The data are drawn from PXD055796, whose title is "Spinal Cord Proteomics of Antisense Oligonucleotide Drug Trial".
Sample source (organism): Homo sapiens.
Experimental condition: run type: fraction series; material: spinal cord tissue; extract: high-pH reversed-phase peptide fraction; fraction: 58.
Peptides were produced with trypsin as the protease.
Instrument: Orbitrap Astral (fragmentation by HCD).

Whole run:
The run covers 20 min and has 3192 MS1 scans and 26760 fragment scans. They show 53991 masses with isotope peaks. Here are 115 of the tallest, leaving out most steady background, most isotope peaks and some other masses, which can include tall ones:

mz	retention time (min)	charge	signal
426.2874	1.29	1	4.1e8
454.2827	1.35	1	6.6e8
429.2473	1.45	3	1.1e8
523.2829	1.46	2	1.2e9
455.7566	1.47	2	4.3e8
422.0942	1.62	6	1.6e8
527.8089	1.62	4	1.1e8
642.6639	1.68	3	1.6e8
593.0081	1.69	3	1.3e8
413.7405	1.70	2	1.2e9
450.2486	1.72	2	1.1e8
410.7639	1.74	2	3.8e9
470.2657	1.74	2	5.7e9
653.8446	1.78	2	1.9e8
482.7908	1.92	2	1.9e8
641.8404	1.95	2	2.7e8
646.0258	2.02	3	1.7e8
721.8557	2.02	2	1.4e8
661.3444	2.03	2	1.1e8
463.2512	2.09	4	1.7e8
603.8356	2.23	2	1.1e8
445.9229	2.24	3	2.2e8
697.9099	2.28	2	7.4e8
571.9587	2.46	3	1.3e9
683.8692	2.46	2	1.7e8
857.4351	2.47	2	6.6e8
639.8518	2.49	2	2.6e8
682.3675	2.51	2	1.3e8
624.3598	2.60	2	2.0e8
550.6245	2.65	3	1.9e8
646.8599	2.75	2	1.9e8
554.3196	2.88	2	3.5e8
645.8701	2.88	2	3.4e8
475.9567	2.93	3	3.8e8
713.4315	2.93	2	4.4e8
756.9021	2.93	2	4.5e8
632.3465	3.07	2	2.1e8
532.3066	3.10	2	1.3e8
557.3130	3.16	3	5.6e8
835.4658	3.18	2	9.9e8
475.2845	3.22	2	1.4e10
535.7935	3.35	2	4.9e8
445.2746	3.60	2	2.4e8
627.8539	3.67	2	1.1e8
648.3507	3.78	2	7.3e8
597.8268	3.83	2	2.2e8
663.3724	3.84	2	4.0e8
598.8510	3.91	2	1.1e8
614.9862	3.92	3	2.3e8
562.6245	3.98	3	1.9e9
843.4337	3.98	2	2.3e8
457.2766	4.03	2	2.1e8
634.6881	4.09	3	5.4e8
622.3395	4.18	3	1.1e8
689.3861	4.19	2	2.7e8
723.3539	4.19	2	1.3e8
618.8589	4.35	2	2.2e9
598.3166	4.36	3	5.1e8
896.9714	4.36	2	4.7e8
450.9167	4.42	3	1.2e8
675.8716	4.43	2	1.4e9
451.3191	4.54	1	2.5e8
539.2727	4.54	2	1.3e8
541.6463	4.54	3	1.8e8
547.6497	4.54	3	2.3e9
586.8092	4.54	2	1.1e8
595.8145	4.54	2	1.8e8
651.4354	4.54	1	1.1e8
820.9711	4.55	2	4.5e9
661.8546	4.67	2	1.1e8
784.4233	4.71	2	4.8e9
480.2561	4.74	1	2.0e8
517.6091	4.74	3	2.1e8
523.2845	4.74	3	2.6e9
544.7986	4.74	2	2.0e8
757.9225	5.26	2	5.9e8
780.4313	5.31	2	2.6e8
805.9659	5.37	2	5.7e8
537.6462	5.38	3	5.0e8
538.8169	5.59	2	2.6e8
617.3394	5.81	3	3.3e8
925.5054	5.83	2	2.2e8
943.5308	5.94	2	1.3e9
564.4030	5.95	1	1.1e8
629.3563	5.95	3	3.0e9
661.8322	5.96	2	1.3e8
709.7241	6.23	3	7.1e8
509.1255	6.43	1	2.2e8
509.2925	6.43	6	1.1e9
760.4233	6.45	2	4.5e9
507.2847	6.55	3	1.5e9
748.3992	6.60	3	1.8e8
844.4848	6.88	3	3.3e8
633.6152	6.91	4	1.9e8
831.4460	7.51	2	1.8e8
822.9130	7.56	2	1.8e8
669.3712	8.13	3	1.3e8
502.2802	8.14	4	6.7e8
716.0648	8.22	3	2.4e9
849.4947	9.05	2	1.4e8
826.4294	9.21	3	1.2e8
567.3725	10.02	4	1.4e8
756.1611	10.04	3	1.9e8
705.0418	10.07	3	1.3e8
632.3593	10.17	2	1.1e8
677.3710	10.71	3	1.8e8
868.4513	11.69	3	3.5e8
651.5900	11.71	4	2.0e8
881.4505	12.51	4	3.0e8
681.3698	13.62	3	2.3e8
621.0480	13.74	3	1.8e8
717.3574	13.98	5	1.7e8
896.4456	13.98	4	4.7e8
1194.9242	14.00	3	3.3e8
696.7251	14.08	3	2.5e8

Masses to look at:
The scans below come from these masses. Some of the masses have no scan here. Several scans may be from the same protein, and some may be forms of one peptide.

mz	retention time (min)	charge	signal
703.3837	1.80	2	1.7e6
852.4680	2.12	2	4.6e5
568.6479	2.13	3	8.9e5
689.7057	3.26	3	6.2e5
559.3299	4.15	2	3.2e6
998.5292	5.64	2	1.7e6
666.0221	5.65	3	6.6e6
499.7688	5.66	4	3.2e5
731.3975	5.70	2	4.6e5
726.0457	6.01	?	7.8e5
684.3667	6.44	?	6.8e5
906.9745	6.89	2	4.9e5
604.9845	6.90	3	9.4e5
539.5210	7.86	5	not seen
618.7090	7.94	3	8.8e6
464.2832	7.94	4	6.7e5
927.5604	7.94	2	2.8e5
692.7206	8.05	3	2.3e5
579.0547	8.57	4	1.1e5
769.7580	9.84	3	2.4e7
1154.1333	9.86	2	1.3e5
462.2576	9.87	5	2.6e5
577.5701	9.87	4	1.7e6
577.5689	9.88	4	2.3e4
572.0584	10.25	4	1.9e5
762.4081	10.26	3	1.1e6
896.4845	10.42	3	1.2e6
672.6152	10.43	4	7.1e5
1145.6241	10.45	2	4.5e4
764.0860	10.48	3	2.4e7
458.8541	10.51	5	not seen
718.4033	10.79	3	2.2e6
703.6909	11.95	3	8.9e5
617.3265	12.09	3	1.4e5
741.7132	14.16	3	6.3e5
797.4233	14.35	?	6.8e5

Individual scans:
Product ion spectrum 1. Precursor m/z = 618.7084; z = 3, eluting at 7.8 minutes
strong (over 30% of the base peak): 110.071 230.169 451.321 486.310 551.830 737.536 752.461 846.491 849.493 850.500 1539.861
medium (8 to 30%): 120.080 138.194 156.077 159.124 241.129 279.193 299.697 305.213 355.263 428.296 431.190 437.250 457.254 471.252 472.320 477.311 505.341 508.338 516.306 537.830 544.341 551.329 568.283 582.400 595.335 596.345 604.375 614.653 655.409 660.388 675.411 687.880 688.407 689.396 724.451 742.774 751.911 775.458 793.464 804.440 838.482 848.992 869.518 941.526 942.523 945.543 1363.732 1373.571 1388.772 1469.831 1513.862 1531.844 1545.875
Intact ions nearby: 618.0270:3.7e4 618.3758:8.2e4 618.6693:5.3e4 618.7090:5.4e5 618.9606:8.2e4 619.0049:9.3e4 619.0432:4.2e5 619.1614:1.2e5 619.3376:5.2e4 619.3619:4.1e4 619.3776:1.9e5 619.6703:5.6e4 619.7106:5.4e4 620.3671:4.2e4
Top candidate: [TMTpro]-K[TMTpro]FSMPGFK[TMTpro] - near certain, 98%
Annotated peaks:
- y1, 451.321
- y2 2+, 299.697
- y3, 655.409
- y4, 752.461
- b3 2+, 486.310
- b4 2+, 551.830
- immonium F, 120.080
- intact tag, 305.213

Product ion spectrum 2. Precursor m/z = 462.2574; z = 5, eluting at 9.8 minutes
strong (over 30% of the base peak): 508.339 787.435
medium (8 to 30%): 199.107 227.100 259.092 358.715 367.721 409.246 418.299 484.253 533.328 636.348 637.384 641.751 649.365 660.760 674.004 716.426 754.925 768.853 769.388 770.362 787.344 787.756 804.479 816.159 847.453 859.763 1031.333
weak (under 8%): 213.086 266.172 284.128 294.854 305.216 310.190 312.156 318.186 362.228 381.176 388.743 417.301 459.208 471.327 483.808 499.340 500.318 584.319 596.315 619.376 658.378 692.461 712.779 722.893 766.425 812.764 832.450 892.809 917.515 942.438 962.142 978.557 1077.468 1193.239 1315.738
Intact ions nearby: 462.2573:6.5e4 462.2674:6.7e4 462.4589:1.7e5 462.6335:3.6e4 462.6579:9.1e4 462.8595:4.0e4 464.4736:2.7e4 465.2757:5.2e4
Top candidate: [TMTpro]-IDVTAPDVSIEEPEGK[TMTpro] - very likely, 90%
Annotated peaks:
- y2, 508.339
- y3, 637.384
- y4 2+, 367.721
- b1, 418.299
- b2, 533.328
- b5, 804.479
- b10, 1315.738
- y3-H2O, 619.376
- y3-H2O 2+, 310.190
- y4-H2O, 716.426
- y4-H2O 2+, 358.715
- intact tag, 305.216

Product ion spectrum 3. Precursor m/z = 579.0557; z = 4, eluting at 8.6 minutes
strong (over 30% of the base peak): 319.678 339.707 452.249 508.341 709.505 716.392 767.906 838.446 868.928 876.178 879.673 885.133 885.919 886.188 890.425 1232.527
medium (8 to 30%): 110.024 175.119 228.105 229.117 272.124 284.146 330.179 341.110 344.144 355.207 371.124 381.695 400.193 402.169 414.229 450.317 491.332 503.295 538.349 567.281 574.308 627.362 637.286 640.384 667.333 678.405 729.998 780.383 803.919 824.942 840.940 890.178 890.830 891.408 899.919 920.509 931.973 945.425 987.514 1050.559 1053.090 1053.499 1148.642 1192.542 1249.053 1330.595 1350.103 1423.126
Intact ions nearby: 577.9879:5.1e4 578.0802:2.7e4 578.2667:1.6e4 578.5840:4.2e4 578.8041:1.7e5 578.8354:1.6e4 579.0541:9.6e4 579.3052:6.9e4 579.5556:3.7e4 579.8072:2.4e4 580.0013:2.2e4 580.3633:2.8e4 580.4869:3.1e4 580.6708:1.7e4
Top candidate: no reliable match

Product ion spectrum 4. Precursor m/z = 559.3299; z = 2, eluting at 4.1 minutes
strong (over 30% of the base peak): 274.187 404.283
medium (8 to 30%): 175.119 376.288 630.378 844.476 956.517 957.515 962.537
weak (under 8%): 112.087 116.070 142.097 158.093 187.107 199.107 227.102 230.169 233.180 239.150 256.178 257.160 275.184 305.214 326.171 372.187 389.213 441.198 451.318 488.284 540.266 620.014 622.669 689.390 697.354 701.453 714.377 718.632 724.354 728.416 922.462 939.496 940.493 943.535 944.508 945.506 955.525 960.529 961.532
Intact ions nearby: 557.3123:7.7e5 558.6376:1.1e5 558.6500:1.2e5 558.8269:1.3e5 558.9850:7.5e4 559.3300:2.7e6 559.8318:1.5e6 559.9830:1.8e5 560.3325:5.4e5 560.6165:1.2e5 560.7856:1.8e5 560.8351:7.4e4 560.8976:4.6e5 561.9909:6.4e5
Top candidate: [TMTpro]-VPEVDVR - near certain, 98%
Annotated peaks:
- y1, 175.119
- y2, 274.187
- y3, 389.213
- y4, 488.284
- y6, 714.377
- b1, 404.283
- b3, 630.378
- b5, 844.476
- b6, 943.535
- y1-NH3, 158.093
- y2-H2O, 256.178
- y2-NH3, 257.160
- y3-NH3, 372.187
- y6-NH3, 697.354
- a1, 376.288
- int(PE-CO), 199.107
- int(PE), 227.102
- int(PEV), 326.171
- int(PEVD), 441.198
- int(PEVDV), 540.266
- immonium R-NH3, 112.087
- intact tag, 305.214

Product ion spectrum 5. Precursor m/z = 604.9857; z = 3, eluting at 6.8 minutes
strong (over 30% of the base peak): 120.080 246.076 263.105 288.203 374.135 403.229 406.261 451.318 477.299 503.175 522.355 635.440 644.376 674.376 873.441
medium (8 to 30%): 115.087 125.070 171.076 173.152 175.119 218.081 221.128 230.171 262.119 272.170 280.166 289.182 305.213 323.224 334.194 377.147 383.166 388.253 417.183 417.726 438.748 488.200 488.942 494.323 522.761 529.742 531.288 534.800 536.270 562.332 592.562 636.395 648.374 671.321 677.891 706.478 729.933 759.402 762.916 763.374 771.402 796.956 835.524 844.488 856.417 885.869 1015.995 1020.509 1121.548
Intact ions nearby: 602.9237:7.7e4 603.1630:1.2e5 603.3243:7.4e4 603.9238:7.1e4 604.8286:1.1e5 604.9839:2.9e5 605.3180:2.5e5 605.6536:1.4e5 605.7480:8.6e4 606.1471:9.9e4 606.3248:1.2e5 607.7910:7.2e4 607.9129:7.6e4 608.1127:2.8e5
Top candidate: [TMTpro]-TAQSTFNDLQDLR - near certain, 99%
Annotated peaks:
- y1, 175.119
- y2, 288.203
- y3, 403.229
- y4, 531.288
- y5, 644.376
- y6, 759.402
- y7, 873.441
- y8, 1020.509
- y9, 1121.548
- b1, 406.261
- b2, 477.299
- y7-NH3, 856.417
- b4-H2O, 674.376
- int(FND), 377.147
- immonium F, 120.080
- intact tag, 305.213

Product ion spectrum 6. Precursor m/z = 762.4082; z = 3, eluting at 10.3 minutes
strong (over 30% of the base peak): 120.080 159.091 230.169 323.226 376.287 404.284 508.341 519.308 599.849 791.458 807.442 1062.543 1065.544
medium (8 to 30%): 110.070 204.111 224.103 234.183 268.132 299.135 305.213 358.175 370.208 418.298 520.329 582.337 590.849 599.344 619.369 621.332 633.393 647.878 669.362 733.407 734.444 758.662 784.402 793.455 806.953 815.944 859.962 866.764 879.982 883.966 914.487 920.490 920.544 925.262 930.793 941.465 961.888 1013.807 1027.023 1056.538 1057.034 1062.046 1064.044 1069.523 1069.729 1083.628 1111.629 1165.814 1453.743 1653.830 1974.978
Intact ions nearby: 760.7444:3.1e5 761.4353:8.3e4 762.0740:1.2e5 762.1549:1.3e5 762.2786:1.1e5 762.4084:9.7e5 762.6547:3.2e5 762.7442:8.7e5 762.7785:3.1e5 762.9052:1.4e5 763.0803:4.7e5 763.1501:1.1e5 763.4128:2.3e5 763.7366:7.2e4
Top candidate: [TMTpro]-VDIEAPDVSLEGPEGK[TMTpro], carrying a sodium ion in place of a proton (+21.982 Da) at an undetermined site - very likely, 90%
Annotated peaks:
- y2, 508.341
- y4, 734.444
- y5, 791.458
- y9 2+, 621.332
- y11, 1453.743
- y13, 1653.830
- y14 2+, 883.966
- y15 2+, 941.465
- b1, 404.284
- b2, 519.308
- y3-H2O, 619.369
- a1, 376.287
- intact tag, 305.213

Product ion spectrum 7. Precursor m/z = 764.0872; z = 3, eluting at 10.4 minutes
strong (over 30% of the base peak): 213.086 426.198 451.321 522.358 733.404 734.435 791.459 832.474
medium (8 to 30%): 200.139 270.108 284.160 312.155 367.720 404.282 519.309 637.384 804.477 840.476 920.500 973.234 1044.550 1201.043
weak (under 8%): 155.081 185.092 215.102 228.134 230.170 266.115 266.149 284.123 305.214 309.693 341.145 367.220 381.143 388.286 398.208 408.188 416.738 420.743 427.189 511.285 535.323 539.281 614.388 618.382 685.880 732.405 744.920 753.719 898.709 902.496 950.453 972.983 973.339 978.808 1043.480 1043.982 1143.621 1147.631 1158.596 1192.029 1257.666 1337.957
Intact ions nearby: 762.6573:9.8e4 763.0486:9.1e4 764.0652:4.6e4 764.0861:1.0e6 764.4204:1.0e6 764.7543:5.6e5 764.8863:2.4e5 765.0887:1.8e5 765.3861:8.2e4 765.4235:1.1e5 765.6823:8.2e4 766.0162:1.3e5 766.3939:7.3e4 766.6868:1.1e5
Top candidate: [TMTpro]-VDVDVPDVNIEGPDAK[TMTpro] - near certain, 99%
Annotated peaks:
- y1, 451.321
- y2, 522.358
- y3, 637.384
- y4, 734.435
- y4 2+, 367.720
- y5, 791.459
- y6, 920.500
- y8, 1147.631
- b1, 404.282
- b2, 519.309
- b3, 618.382
- b4, 733.404
- b5, 832.474
- b7, 1044.550
- b8, 1143.621
- b9, 1257.666
- y6-H2O, 902.496
- a5, 804.477
- int(GP), 155.081
- int(PD-CO), 185.092
- int(NI-CO), 200.139
- int(PD), 213.086
- int(DV), 215.102
- int(NI), 228.134
- int(EGP-H2O), 266.115
- int(GPD), 270.108
- int(EGP), 284.123
- int(DVP), 312.155
- int(GPDA), 341.145
- int(PDVN), 426.198
- int(PDVNI), 539.281
- intact tag, 305.214

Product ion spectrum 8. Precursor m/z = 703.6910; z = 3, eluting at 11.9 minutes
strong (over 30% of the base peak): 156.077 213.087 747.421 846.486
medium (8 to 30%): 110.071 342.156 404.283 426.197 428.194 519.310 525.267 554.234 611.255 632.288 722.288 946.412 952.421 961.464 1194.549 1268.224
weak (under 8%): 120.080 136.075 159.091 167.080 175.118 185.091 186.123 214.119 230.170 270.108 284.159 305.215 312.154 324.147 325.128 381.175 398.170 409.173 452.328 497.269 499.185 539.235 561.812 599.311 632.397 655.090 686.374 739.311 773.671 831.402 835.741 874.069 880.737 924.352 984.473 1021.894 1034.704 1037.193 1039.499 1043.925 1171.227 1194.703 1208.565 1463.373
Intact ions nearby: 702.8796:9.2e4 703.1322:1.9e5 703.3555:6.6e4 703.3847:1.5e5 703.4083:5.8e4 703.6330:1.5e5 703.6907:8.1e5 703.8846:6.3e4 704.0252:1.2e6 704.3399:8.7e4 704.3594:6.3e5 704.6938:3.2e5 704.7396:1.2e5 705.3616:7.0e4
Top candidate: [TMTpro]-VDIDVPDVNVQGPDWH - near certain, 99%
Annotated peaks:
- y1, 156.077
- y2, 342.156
- y4, 554.234
- y5, 611.255
- y6, 739.311
- y8, 952.421
- y11 2+, 632.288
- b1, 404.283
- b2, 519.310
- b3, 632.397
- b4, 747.421
- b5, 846.486
- y2-H2O, 324.147
- y6-NH3, 722.288
- int(PD-CO), 185.091
- int(VN-CO), 186.123
- int(PD), 213.087
- int(VN), 214.119
- int(GPD), 270.108
- int(DVP), 312.154
- int(PDVN), 426.197
- int(PDVNV), 525.267
- immonium H, 110.071
- immonium W, 159.091
- intact tag, 305.215

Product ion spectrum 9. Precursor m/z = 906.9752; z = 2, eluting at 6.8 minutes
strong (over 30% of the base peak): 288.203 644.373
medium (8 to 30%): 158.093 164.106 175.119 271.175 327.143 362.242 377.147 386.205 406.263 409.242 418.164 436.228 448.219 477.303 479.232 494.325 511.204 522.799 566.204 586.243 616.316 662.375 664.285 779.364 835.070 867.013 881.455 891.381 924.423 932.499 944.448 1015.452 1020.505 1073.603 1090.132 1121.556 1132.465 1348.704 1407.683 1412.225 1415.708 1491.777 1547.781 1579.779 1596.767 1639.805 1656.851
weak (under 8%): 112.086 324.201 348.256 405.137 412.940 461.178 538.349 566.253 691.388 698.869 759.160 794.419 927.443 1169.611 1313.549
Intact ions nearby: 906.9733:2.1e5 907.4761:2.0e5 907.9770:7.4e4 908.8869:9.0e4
Same neutral mass as scan 5, at another charge and at about the same time. Recurring here: scan 5's b1, b2, y1, y2, y5, y8 and y9.
Top candidate: [TMTpro]-TAQSTFNDLQDLR - near certain, 99%
Annotated peaks:
- y1, 175.119
- y2, 288.203
- y5, 644.373
- y8, 1020.505
- y9, 1121.556
- y12, 1407.683
- b1, 406.263
- b2, 477.303
- y1-NH3, 158.093
- y2-NH3, 271.175
- y3-NH3, 386.205
- int(FND), 377.147
- immonium R-NH3, 112.086

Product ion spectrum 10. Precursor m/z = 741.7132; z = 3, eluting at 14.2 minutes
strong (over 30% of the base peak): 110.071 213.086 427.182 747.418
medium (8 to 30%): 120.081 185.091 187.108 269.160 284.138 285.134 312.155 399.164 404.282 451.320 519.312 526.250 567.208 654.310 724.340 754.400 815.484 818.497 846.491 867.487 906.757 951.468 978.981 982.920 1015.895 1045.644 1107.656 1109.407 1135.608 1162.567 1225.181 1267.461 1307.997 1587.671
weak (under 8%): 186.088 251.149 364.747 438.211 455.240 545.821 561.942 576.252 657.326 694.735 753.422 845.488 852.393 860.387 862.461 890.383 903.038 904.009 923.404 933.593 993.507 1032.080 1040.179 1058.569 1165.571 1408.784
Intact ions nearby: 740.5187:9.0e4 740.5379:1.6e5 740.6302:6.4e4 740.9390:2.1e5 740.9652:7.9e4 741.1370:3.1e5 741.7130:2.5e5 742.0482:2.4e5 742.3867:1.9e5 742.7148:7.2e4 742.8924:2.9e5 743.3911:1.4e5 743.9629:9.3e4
Top candidate: [TMTpro]-VDIDVPDVDVQGPDWHL - near certain, 99%
Annotated peaks:
- y2, 269.160
- y3, 455.240
- y6, 724.340
- y7, 852.393
- y8, 951.468
- y10, 1165.571
- b1, 404.282
- b2, 519.312
- b4, 747.418
- b5, 846.491
- b7, 1058.569
- y2-H2O, 251.149
- a5, 818.497
- int(DVP), 312.155
- int(PDW), 399.164
- int(DVPD), 427.182
- int(PDVDV), 526.250
- int(PDVDVQ), 654.310
- immonium H, 110.071

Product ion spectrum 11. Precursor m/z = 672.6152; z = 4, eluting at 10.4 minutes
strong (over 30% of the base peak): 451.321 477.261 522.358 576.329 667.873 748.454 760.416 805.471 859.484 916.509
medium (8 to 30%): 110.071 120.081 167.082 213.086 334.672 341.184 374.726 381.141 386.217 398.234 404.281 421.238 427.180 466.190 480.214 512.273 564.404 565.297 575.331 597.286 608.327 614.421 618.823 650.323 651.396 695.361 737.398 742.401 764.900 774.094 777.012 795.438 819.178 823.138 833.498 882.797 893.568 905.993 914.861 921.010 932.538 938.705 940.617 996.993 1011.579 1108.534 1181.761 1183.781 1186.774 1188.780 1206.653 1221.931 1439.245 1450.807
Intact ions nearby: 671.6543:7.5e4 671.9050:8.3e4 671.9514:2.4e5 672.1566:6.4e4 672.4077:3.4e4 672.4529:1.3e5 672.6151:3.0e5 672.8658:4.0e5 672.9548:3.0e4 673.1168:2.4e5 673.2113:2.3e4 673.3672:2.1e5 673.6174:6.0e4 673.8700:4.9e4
Top candidate: [TMTpro]-GDVPSVGLEGPDVDLQGPEAK[TMTpro] - near certain, 99%
Annotated peaks:
- y1, 451.321
- y2, 522.358
- y3, 651.396
- y4, 748.454
- y4 2+, 374.726
- y5, 805.471
- b2, 477.261
- b3, 576.329
- b5, 760.416
- b6, 859.484
- b7, 916.509
- y15-H2O 2+, 905.993
- b5-H2O, 742.401
- b8-H2O, 1011.579
- int(PD), 213.086
- int(PSVG), 341.184
- int(PDVD), 427.180

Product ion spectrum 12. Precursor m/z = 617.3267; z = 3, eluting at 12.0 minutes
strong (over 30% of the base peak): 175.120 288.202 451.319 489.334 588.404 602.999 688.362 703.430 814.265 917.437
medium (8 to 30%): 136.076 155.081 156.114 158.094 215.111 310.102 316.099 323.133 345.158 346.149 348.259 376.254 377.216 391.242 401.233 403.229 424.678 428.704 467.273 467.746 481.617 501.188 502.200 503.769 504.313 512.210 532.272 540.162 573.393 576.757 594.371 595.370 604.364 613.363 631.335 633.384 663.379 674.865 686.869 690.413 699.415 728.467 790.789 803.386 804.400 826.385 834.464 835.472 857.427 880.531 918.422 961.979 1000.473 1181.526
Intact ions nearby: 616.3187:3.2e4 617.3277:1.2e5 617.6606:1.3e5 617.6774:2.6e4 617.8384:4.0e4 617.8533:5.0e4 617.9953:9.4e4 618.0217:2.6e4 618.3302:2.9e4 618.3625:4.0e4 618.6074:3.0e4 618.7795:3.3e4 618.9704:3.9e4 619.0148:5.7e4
Top candidate: [TMTpro]-ALVDMVNDGVEDLR - near certain, 99%
Annotated peaks:
- y1, 175.120
- y2, 288.202
- y3, 403.229
- y4, 532.272
- y5, 631.335
- y6, 688.362
- y7, 803.386
- y8, 917.437
- b1, 376.254
- b2, 489.334
- b3, 588.404
- b4, 703.430
- b5, 834.464
- y1-NH3, 158.094
- a1, 348.259
- int(MVN), 345.158

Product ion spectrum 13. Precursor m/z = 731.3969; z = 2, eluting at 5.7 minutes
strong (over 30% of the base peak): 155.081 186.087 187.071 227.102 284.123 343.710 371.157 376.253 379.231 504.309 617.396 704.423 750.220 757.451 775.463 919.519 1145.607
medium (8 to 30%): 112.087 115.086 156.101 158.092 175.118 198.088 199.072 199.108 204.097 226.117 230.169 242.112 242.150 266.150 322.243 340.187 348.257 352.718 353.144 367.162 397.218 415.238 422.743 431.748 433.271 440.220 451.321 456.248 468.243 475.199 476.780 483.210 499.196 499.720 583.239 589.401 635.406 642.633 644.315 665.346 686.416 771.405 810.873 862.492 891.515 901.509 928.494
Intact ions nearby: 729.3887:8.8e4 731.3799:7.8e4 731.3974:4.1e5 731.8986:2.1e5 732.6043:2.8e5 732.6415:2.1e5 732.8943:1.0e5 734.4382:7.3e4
Top candidate: [TMTpro]-AGAISASGPELQG - near certain, 99%
Annotated peaks:
- y2, 204.097
- b1, 376.253
- b2, 433.271
- b3, 504.309
- b4, 617.396
- b5, 704.423
- b6, 775.463
- b7, 862.492
- b8, 919.519
- b10, 1145.607
- y2-H2O, 186.087
- y2-NH3, 187.071
- b5-H2O, 686.416
- b6-H2O, 757.451
- b8-H2O, 901.509
- a1, 348.257
- a4, 589.401
- a8, 891.515
- int(SGP), 242.112
- int(GAI), 242.150
- int(GPE), 284.123
- int(PEL), 340.187
- int(SGPE), 371.157
- int(PELQ), 468.243

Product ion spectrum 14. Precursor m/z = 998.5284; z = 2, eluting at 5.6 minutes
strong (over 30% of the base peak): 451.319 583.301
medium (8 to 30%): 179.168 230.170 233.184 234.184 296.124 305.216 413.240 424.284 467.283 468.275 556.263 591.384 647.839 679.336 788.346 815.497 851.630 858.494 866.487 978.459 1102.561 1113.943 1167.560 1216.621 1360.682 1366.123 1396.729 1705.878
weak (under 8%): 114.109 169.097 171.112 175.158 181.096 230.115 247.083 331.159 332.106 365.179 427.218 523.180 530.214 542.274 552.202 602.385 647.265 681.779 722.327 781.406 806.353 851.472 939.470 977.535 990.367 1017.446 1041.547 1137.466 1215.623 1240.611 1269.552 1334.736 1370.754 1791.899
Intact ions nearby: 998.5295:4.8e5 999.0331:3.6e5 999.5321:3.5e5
Top candidate: [TMTpro]-YDPTIEDSYR[Deamidated]K[TMTpro] - very likely, 90%
Annotated peaks:
- y1, 451.319
- y4, 858.494
- y6, 1102.561
- b1, 468.275
- b2, 583.301
- b4, 781.406
- y9-NH3, 1396.729
- int(EDS), 332.106
- int(DPTI), 427.218

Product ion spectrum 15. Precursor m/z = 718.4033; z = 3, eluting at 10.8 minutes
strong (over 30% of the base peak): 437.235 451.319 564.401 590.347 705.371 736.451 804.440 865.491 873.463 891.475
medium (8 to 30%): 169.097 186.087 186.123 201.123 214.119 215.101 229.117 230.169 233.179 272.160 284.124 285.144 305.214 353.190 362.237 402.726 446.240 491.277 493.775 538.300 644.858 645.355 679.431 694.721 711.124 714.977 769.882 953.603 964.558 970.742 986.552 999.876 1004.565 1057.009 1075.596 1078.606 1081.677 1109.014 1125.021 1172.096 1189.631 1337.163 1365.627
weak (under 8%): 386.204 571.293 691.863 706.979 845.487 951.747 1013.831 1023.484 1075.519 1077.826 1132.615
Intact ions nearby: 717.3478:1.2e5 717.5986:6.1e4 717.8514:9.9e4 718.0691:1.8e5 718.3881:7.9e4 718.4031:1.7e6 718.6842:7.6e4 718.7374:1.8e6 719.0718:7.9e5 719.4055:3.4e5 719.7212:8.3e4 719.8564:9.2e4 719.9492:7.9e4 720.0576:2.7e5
Top candidate: [TMTpro]-GEVDVSLANVEGDLK[TMTpro] - near certain, 99%
Annotated peaks:
- y1, 451.319
- y2, 564.401
- y3, 679.431
- y4, 736.451
- y5, 865.491
- y6, 964.558
- y7, 1078.606
- b1, 362.237
- b2, 491.277
- b3, 590.347
- b4, 705.371
- b5, 804.440
- b6, 891.475
- b7, 1004.565
- b8, 1075.596
- b9, 1189.631
- y8-NH3, 1132.615
- b6-H2O, 873.463
- b7-H2O, 986.552
- int(AN), 186.087
- int(NV-CO), 186.123
- int(SL), 201.123
- int(NV), 214.119
- int(VD), 215.101
- int(EV), 229.117
- int(SLA), 272.160
- int(SLAN), 386.204
- intact tag, 305.214

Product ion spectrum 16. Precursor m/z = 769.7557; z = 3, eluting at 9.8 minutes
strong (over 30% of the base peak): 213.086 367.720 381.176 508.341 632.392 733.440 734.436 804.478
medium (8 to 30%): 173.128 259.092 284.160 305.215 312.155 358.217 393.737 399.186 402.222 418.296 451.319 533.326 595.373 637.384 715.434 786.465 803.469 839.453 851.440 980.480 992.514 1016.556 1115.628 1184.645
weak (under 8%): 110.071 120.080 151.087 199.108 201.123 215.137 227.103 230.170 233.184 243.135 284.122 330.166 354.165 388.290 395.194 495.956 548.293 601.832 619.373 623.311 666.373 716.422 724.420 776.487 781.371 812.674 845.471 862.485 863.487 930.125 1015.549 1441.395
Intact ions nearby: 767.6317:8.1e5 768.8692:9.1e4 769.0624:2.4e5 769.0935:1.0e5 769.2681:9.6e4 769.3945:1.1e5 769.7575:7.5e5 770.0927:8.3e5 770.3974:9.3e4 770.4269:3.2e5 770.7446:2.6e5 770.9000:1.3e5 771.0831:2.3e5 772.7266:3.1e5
The same neutral mass as scan 2, in a different charge state and at about the same time. Recurring here: that scan's b1, b2, b5, y2, y3 and y4 2+.
Top candidate: [TMTpro]-IDVTAPDVSIEEPEGK[TMTpro] - near certain, 99%
Annotated peaks:
- y1, 451.319
- y2, 508.341
- y3, 637.384
- y4, 734.436
- y4 2+, 367.720
- y6, 992.514
- b1, 418.296
- b2, 533.326
- b3, 632.392
- b4, 733.440
- b5, 804.478
- b7, 1016.556
- b8, 1115.628
- y3-H2O, 619.373
- y4-H2O, 716.422
- y5-H2O, 845.471
- b4-H2O, 715.434
- b5-H2O, 786.465
- b9-H2O, 1184.645
- a5, 776.487
- int(VT-CO), 173.128
- int(EP-CO), 199.108
- int(VT), 201.123
- int(PD), 213.086
- int(IE-CO), 215.137
- int(EP), 227.103
- int(IE), 243.135
- int(EE), 259.092
- int(APD), 284.122
- int(PDV), 312.155
- int(SIE), 330.166
- int(PDVS), 399.186
- intact tag, 305.215

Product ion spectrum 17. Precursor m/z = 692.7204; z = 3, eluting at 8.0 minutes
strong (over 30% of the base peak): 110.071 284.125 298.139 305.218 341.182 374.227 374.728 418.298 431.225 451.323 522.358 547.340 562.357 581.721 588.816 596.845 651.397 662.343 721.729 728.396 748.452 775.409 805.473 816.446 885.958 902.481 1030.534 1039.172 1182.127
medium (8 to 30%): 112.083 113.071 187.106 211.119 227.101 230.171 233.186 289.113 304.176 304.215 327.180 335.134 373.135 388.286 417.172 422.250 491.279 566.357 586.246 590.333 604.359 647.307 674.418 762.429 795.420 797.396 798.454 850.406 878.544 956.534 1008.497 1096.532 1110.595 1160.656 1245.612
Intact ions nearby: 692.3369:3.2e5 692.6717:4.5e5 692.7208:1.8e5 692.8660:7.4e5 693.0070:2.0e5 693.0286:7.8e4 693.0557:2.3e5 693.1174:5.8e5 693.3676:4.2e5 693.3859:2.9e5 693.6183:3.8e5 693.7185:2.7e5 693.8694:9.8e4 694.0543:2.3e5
Compared with scan 11, the neutral mass is about 611.29 Da lighter. Recurring here: scan 11's y1, y2, y3, y4, y4 2+ and y5.
Top candidate: [TMTpro]-LEGPDVDLQGPEAK[TMTpro] - near certain, 99%
Annotated peaks:
- y1, 451.323
- y2, 522.358
- y3, 651.397
- y4, 748.452
- y4 2+, 374.728
- y5, 805.473
- b1, 418.298
- b2, 547.340
- b3, 604.359
- b5, 816.446
- b7, 1030.534
- int(EGP), 284.125
- int(PEA), 298.139

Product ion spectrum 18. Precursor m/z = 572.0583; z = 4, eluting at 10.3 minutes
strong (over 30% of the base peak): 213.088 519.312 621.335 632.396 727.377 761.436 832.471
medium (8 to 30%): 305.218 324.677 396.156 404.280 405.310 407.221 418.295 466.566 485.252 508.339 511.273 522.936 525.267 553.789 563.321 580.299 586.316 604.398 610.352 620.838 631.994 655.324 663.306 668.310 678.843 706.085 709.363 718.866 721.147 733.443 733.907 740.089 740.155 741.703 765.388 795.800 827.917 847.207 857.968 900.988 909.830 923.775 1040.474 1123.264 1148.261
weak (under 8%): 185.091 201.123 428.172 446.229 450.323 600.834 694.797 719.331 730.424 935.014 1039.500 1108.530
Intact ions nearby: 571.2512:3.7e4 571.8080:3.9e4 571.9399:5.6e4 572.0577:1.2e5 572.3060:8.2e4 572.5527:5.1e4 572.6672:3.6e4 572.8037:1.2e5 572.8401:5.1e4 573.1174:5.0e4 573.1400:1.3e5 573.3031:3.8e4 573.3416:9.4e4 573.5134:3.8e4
The same neutral mass as scan 6, in a different charge state and at about the same time. A modification may sit on another residue here, which would move the fragments between the two sites. Shared peaks include scan 6's b1, b2, y2 and y9 2+.
Top candidate: [TMTpro]-VDIEAPDVSLEGPEGK[TMTpro] and a sodium ion in place of a proton (+21.982 Da), position not fixed by the fragments - very likely, 90%
Annotated peaks:
- y2, 508.339
- y5 2+, 407.221
- y9 2+, 621.335
- y10 2+, 678.843
- y11 2+, 727.377
- b1, 404.280
- b2, 519.312
- b3, 632.396
- b4, 761.436
- b5, 832.471
- y11-NH3 2+, 718.866
- a3, 604.398
- a4, 733.443

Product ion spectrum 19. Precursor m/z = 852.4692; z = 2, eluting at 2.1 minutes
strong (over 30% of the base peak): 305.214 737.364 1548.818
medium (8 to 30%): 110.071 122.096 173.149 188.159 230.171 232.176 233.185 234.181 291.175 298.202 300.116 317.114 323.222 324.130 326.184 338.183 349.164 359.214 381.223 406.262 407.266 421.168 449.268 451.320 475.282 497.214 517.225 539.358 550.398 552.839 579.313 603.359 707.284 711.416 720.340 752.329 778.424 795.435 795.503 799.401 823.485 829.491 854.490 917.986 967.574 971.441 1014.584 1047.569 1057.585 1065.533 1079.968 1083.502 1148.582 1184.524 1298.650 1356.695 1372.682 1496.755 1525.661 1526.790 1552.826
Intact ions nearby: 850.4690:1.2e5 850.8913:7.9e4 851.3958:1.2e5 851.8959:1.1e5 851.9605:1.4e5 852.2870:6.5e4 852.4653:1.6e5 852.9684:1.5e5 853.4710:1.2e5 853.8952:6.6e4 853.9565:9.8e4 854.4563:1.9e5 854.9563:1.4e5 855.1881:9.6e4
Top candidate: [TMTpro]-TSEDISQTSK[TMTpro] - near certain, 99%
Annotated peaks:
- y1, 451.320
- y5, 854.490
- y6, 967.574
- b1, 406.262
- b4, 737.364
- b7, 1065.533
- b2-H2O, 475.282
- b8-H2O, 1148.582
- intact tag, 305.214

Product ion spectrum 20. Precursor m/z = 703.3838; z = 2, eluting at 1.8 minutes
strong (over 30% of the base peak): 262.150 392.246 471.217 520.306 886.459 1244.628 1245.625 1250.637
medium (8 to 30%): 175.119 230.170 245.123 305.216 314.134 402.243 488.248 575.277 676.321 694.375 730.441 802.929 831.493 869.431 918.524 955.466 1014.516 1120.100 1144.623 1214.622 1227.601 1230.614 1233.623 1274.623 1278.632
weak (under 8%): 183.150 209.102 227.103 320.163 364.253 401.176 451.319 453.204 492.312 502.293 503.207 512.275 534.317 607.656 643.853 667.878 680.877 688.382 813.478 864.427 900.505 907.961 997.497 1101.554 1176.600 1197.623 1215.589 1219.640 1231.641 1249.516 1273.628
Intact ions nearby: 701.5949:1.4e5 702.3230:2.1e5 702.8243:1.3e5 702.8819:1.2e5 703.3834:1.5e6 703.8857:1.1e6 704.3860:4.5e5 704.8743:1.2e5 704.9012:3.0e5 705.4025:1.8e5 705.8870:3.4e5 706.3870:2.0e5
Top candidate: [TMTpro]-SQPLTSPESR - near certain, 99%
Annotated peaks:
- y1, 175.119
- y2, 262.150
- y4, 488.248
- y5, 575.277
- y6, 676.321
- y8, 886.459
- y9, 1014.516
- b1, 392.246
- b2, 520.306
- b4, 730.441
- b5, 831.493
- b6, 918.524
- b8, 1144.623
- b9, 1231.641
- y2-NH3, 245.123
- y4-NH3, 471.217
- y8-NH3, 869.431
- y9-NH3, 997.497
- b2-H2O, 502.293
- b5-H2O, 813.478
- b6-H2O, 900.505
- b9-NH3, 1214.622
- a1, 364.253
- a2, 492.312
- precursor-H2O 2+, 694.375
- int(PE), 227.103
- int(SPE), 314.134
- intact tag, 305.216

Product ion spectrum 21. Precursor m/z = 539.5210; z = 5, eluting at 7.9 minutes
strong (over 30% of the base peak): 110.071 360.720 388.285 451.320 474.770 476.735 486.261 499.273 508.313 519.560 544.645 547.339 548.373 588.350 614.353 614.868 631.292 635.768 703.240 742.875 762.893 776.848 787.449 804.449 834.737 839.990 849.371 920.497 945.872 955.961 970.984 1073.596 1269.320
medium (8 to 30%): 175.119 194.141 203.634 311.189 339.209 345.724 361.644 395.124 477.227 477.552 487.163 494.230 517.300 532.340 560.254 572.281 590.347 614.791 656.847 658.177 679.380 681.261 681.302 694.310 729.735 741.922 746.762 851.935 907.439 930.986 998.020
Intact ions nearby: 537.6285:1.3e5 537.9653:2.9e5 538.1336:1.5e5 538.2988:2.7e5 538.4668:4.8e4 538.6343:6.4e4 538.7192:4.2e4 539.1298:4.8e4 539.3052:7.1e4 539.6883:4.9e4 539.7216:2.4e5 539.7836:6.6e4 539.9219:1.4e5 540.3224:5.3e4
Top candidate: [TMTpro]-FK[TMTpro]MPDMHFK[TMTpro]APK[TMTpro] - very likely, 90%
Annotated peaks:
- y1, 451.320
- y2, 548.373
- y9 2+, 839.990
- b3 2+, 508.313
- b5 2+, 614.353
- b7 3+, 499.273
- b10 2+, 1073.596
- immonium H, 110.071

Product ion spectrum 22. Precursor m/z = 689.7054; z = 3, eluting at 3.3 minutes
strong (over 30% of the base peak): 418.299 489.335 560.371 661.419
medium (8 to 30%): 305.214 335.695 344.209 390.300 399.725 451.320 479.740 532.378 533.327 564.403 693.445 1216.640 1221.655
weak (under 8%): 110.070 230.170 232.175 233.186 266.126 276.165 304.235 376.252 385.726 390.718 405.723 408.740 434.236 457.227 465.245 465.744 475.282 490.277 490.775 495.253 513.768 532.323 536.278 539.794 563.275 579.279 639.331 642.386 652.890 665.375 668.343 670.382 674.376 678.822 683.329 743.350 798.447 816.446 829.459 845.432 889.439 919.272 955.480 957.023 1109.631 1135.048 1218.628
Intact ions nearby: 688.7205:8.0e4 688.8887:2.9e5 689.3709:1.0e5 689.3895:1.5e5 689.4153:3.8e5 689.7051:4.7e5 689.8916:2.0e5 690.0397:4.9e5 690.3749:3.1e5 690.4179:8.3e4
Top candidate: [TMTpro]-VEHQC[Carbamidomethyl]LSSEELK[TMTpro] - near certain, 99%
Annotated peaks:
- y1, 451.320
- y2, 564.403
- y3, 693.445
- y7, 1109.631
- b2, 533.327
- b3, 670.382
- b3 2+, 335.695
- b4, 798.447
- b4 2+, 399.725
- b5 2+, 479.740
- b6 2+, 536.278
- b4-H2O 2+, 390.718
- b9-H2O 2+, 678.822
- b10-H2O 2+, 743.350
- a3, 642.386
- immonium H, 110.070
- intact tag, 305.214

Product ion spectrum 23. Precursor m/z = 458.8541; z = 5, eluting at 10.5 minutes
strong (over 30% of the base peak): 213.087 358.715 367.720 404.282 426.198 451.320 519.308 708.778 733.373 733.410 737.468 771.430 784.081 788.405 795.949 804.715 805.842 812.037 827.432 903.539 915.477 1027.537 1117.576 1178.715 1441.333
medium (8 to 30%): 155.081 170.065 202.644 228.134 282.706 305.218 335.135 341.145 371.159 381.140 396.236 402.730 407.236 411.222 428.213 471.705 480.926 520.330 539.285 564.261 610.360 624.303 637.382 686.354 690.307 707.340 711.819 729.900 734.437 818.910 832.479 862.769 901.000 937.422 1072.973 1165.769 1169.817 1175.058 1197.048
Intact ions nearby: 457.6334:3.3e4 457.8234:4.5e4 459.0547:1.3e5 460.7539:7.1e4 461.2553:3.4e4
Same neutral mass as scan 7, at another charge and at about the same time. Recurring here: scan 7's b1, b2, b4, b5, y1, y3, y4 and y4 2+.
Top candidate: [TMTpro]-VDVDVPDVNIEGPDAK[TMTpro] - near certain, 99%
Annotated peaks:
- y1, 451.320
- y3, 637.382
- y4, 734.437
- y4 2+, 367.720
- y5 2+, 396.236
- y11 2+, 729.900
- b1, 404.282
- b2, 519.308
- b4, 733.410
- b5, 832.479
- y4-H2O 2+, 358.715
- int(GPDA), 341.145
- int(VDVP), 411.222
- int(PDVN), 426.198
- int(PDVNI), 539.285

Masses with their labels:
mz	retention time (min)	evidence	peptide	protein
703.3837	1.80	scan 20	[TMTpro]-SQPLTSPESR	UTRN
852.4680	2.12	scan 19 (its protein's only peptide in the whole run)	[TMTpro]-TSEDISQTSK[TMTpro]	ABLIM3 (rests on one peptide)
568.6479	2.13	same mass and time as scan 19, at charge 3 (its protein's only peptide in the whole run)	[TMTpro]-TSEDISQTSK[TMTpro]	ABLIM3 (rests on one peptide)
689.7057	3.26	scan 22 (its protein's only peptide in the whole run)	[TMTpro]-VEHQC[Carbamidomethyl]LSSEELK[TMTpro]	PIPOX (rests on one peptide)
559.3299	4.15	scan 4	[TMTpro]-VPEVDVR	AHNAK
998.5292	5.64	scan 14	[TMTpro]-YDPTIEDSYR[Deamidated]K[TMTpro]	RAP1A (or a close relative)
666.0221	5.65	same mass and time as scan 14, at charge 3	[TMTpro]-YDPTIEDSYR[Deamidated]K[TMTpro]	RAP1A (or a close relative)
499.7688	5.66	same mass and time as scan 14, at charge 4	[TMTpro]-YDPTIEDSYR[Deamidated]K[TMTpro]	RAP1A (or a close relative)
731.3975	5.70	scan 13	[TMTpro]-AGAISASGPELQG	AHNAK
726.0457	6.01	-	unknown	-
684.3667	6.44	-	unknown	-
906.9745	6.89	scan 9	[TMTpro]-TAQSTFNDLQDLR	RAP1A (or a close relative)
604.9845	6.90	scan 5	[TMTpro]-TAQSTFNDLQDLR	RAP1A (or a close relative)
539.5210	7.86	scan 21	[TMTpro]-FK[TMTpro]MPDMHFK[TMTpro]APK[TMTpro]	AHNAK
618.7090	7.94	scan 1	[TMTpro]-K[TMTpro]FSMPGFK[TMTpro]	AHNAK
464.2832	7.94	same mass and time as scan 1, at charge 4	[TMTpro]-K[TMTpro]FSMPGFK[TMTpro]	AHNAK
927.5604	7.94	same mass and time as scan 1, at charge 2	[TMTpro]-K[TMTpro]FSMPGFK[TMTpro]	AHNAK
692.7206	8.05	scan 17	[TMTpro]-LEGPDVDLQGPEAK[TMTpro]	AHNAK
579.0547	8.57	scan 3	unknown	-
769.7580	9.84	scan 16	[TMTpro]-IDVTAPDVSIEEPEGK[TMTpro]	AHNAK
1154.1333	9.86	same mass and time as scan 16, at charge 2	[TMTpro]-IDVTAPDVSIEEPEGK[TMTpro]	AHNAK
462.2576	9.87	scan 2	[TMTpro]-IDVTAPDVSIEEPEGK[TMTpro]	AHNAK
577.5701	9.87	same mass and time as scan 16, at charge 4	[TMTpro]-IDVTAPDVSIEEPEGK[TMTpro]	AHNAK
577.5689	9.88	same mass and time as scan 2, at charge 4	[TMTpro]-IDVTAPDVSIEEPEGK[TMTpro]	AHNAK
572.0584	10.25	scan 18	[TMTpro]-VDIEAPDVSLEGPEGK[TMTpro] with a sodium ion in place of a proton (+21.982 Da); the site is not settled	AHNAK
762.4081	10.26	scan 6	[TMTpro]-VDIEAPDVSLEGPEGK[TMTpro] and a sodium ion in place of a proton (+21.982 Da), position not fixed by the fragments	AHNAK
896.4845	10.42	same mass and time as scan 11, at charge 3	[TMTpro]-GDVPSVGLEGPDVDLQGPEAK[TMTpro]	AHNAK
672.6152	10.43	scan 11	[TMTpro]-GDVPSVGLEGPDVDLQGPEAK[TMTpro]	AHNAK
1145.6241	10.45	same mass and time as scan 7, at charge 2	[TMTpro]-VDVDVPDVNIEGPDAK[TMTpro]	AHNAK
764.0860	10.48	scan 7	[TMTpro]-VDVDVPDVNIEGPDAK[TMTpro]	AHNAK
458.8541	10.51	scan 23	[TMTpro]-VDVDVPDVNIEGPDAK[TMTpro]	AHNAK
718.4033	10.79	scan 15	[TMTpro]-GEVDVSLANVEGDLK[TMTpro]	AHNAK
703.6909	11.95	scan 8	[TMTpro]-VDIDVPDVNVQGPDWH	AHNAK
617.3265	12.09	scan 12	[TMTpro]-ALVDMVNDGVEDLR	GSTP1
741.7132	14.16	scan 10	[TMTpro]-VDIDVPDVDVQGPDWHL	AHNAK
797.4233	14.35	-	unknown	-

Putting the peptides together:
- Scans 1, 2, 4, 6, 7, 8, 10, 11, 13, 15, 16, 17, 18, 21 and 23: 12 peptides of Neuroblast differentiation-associated protein AHNAK (AHNAK, Q09666). These scans cover residues 226-238, 600-606, 785-800, 884-891, 1162-1177, 1910-1921, 2876-2891, 3186-3201, 3235-3249, 4170-4186 and 5210-5230 of its 5890 residues.
- Scans 5, 9 and 14: 2 peptides of Ras-related protein Rap-1A (RAP1A, P62834). These scans cover residues 32-42 and 85-97 of its 184 residues. Each could also come from a close relative.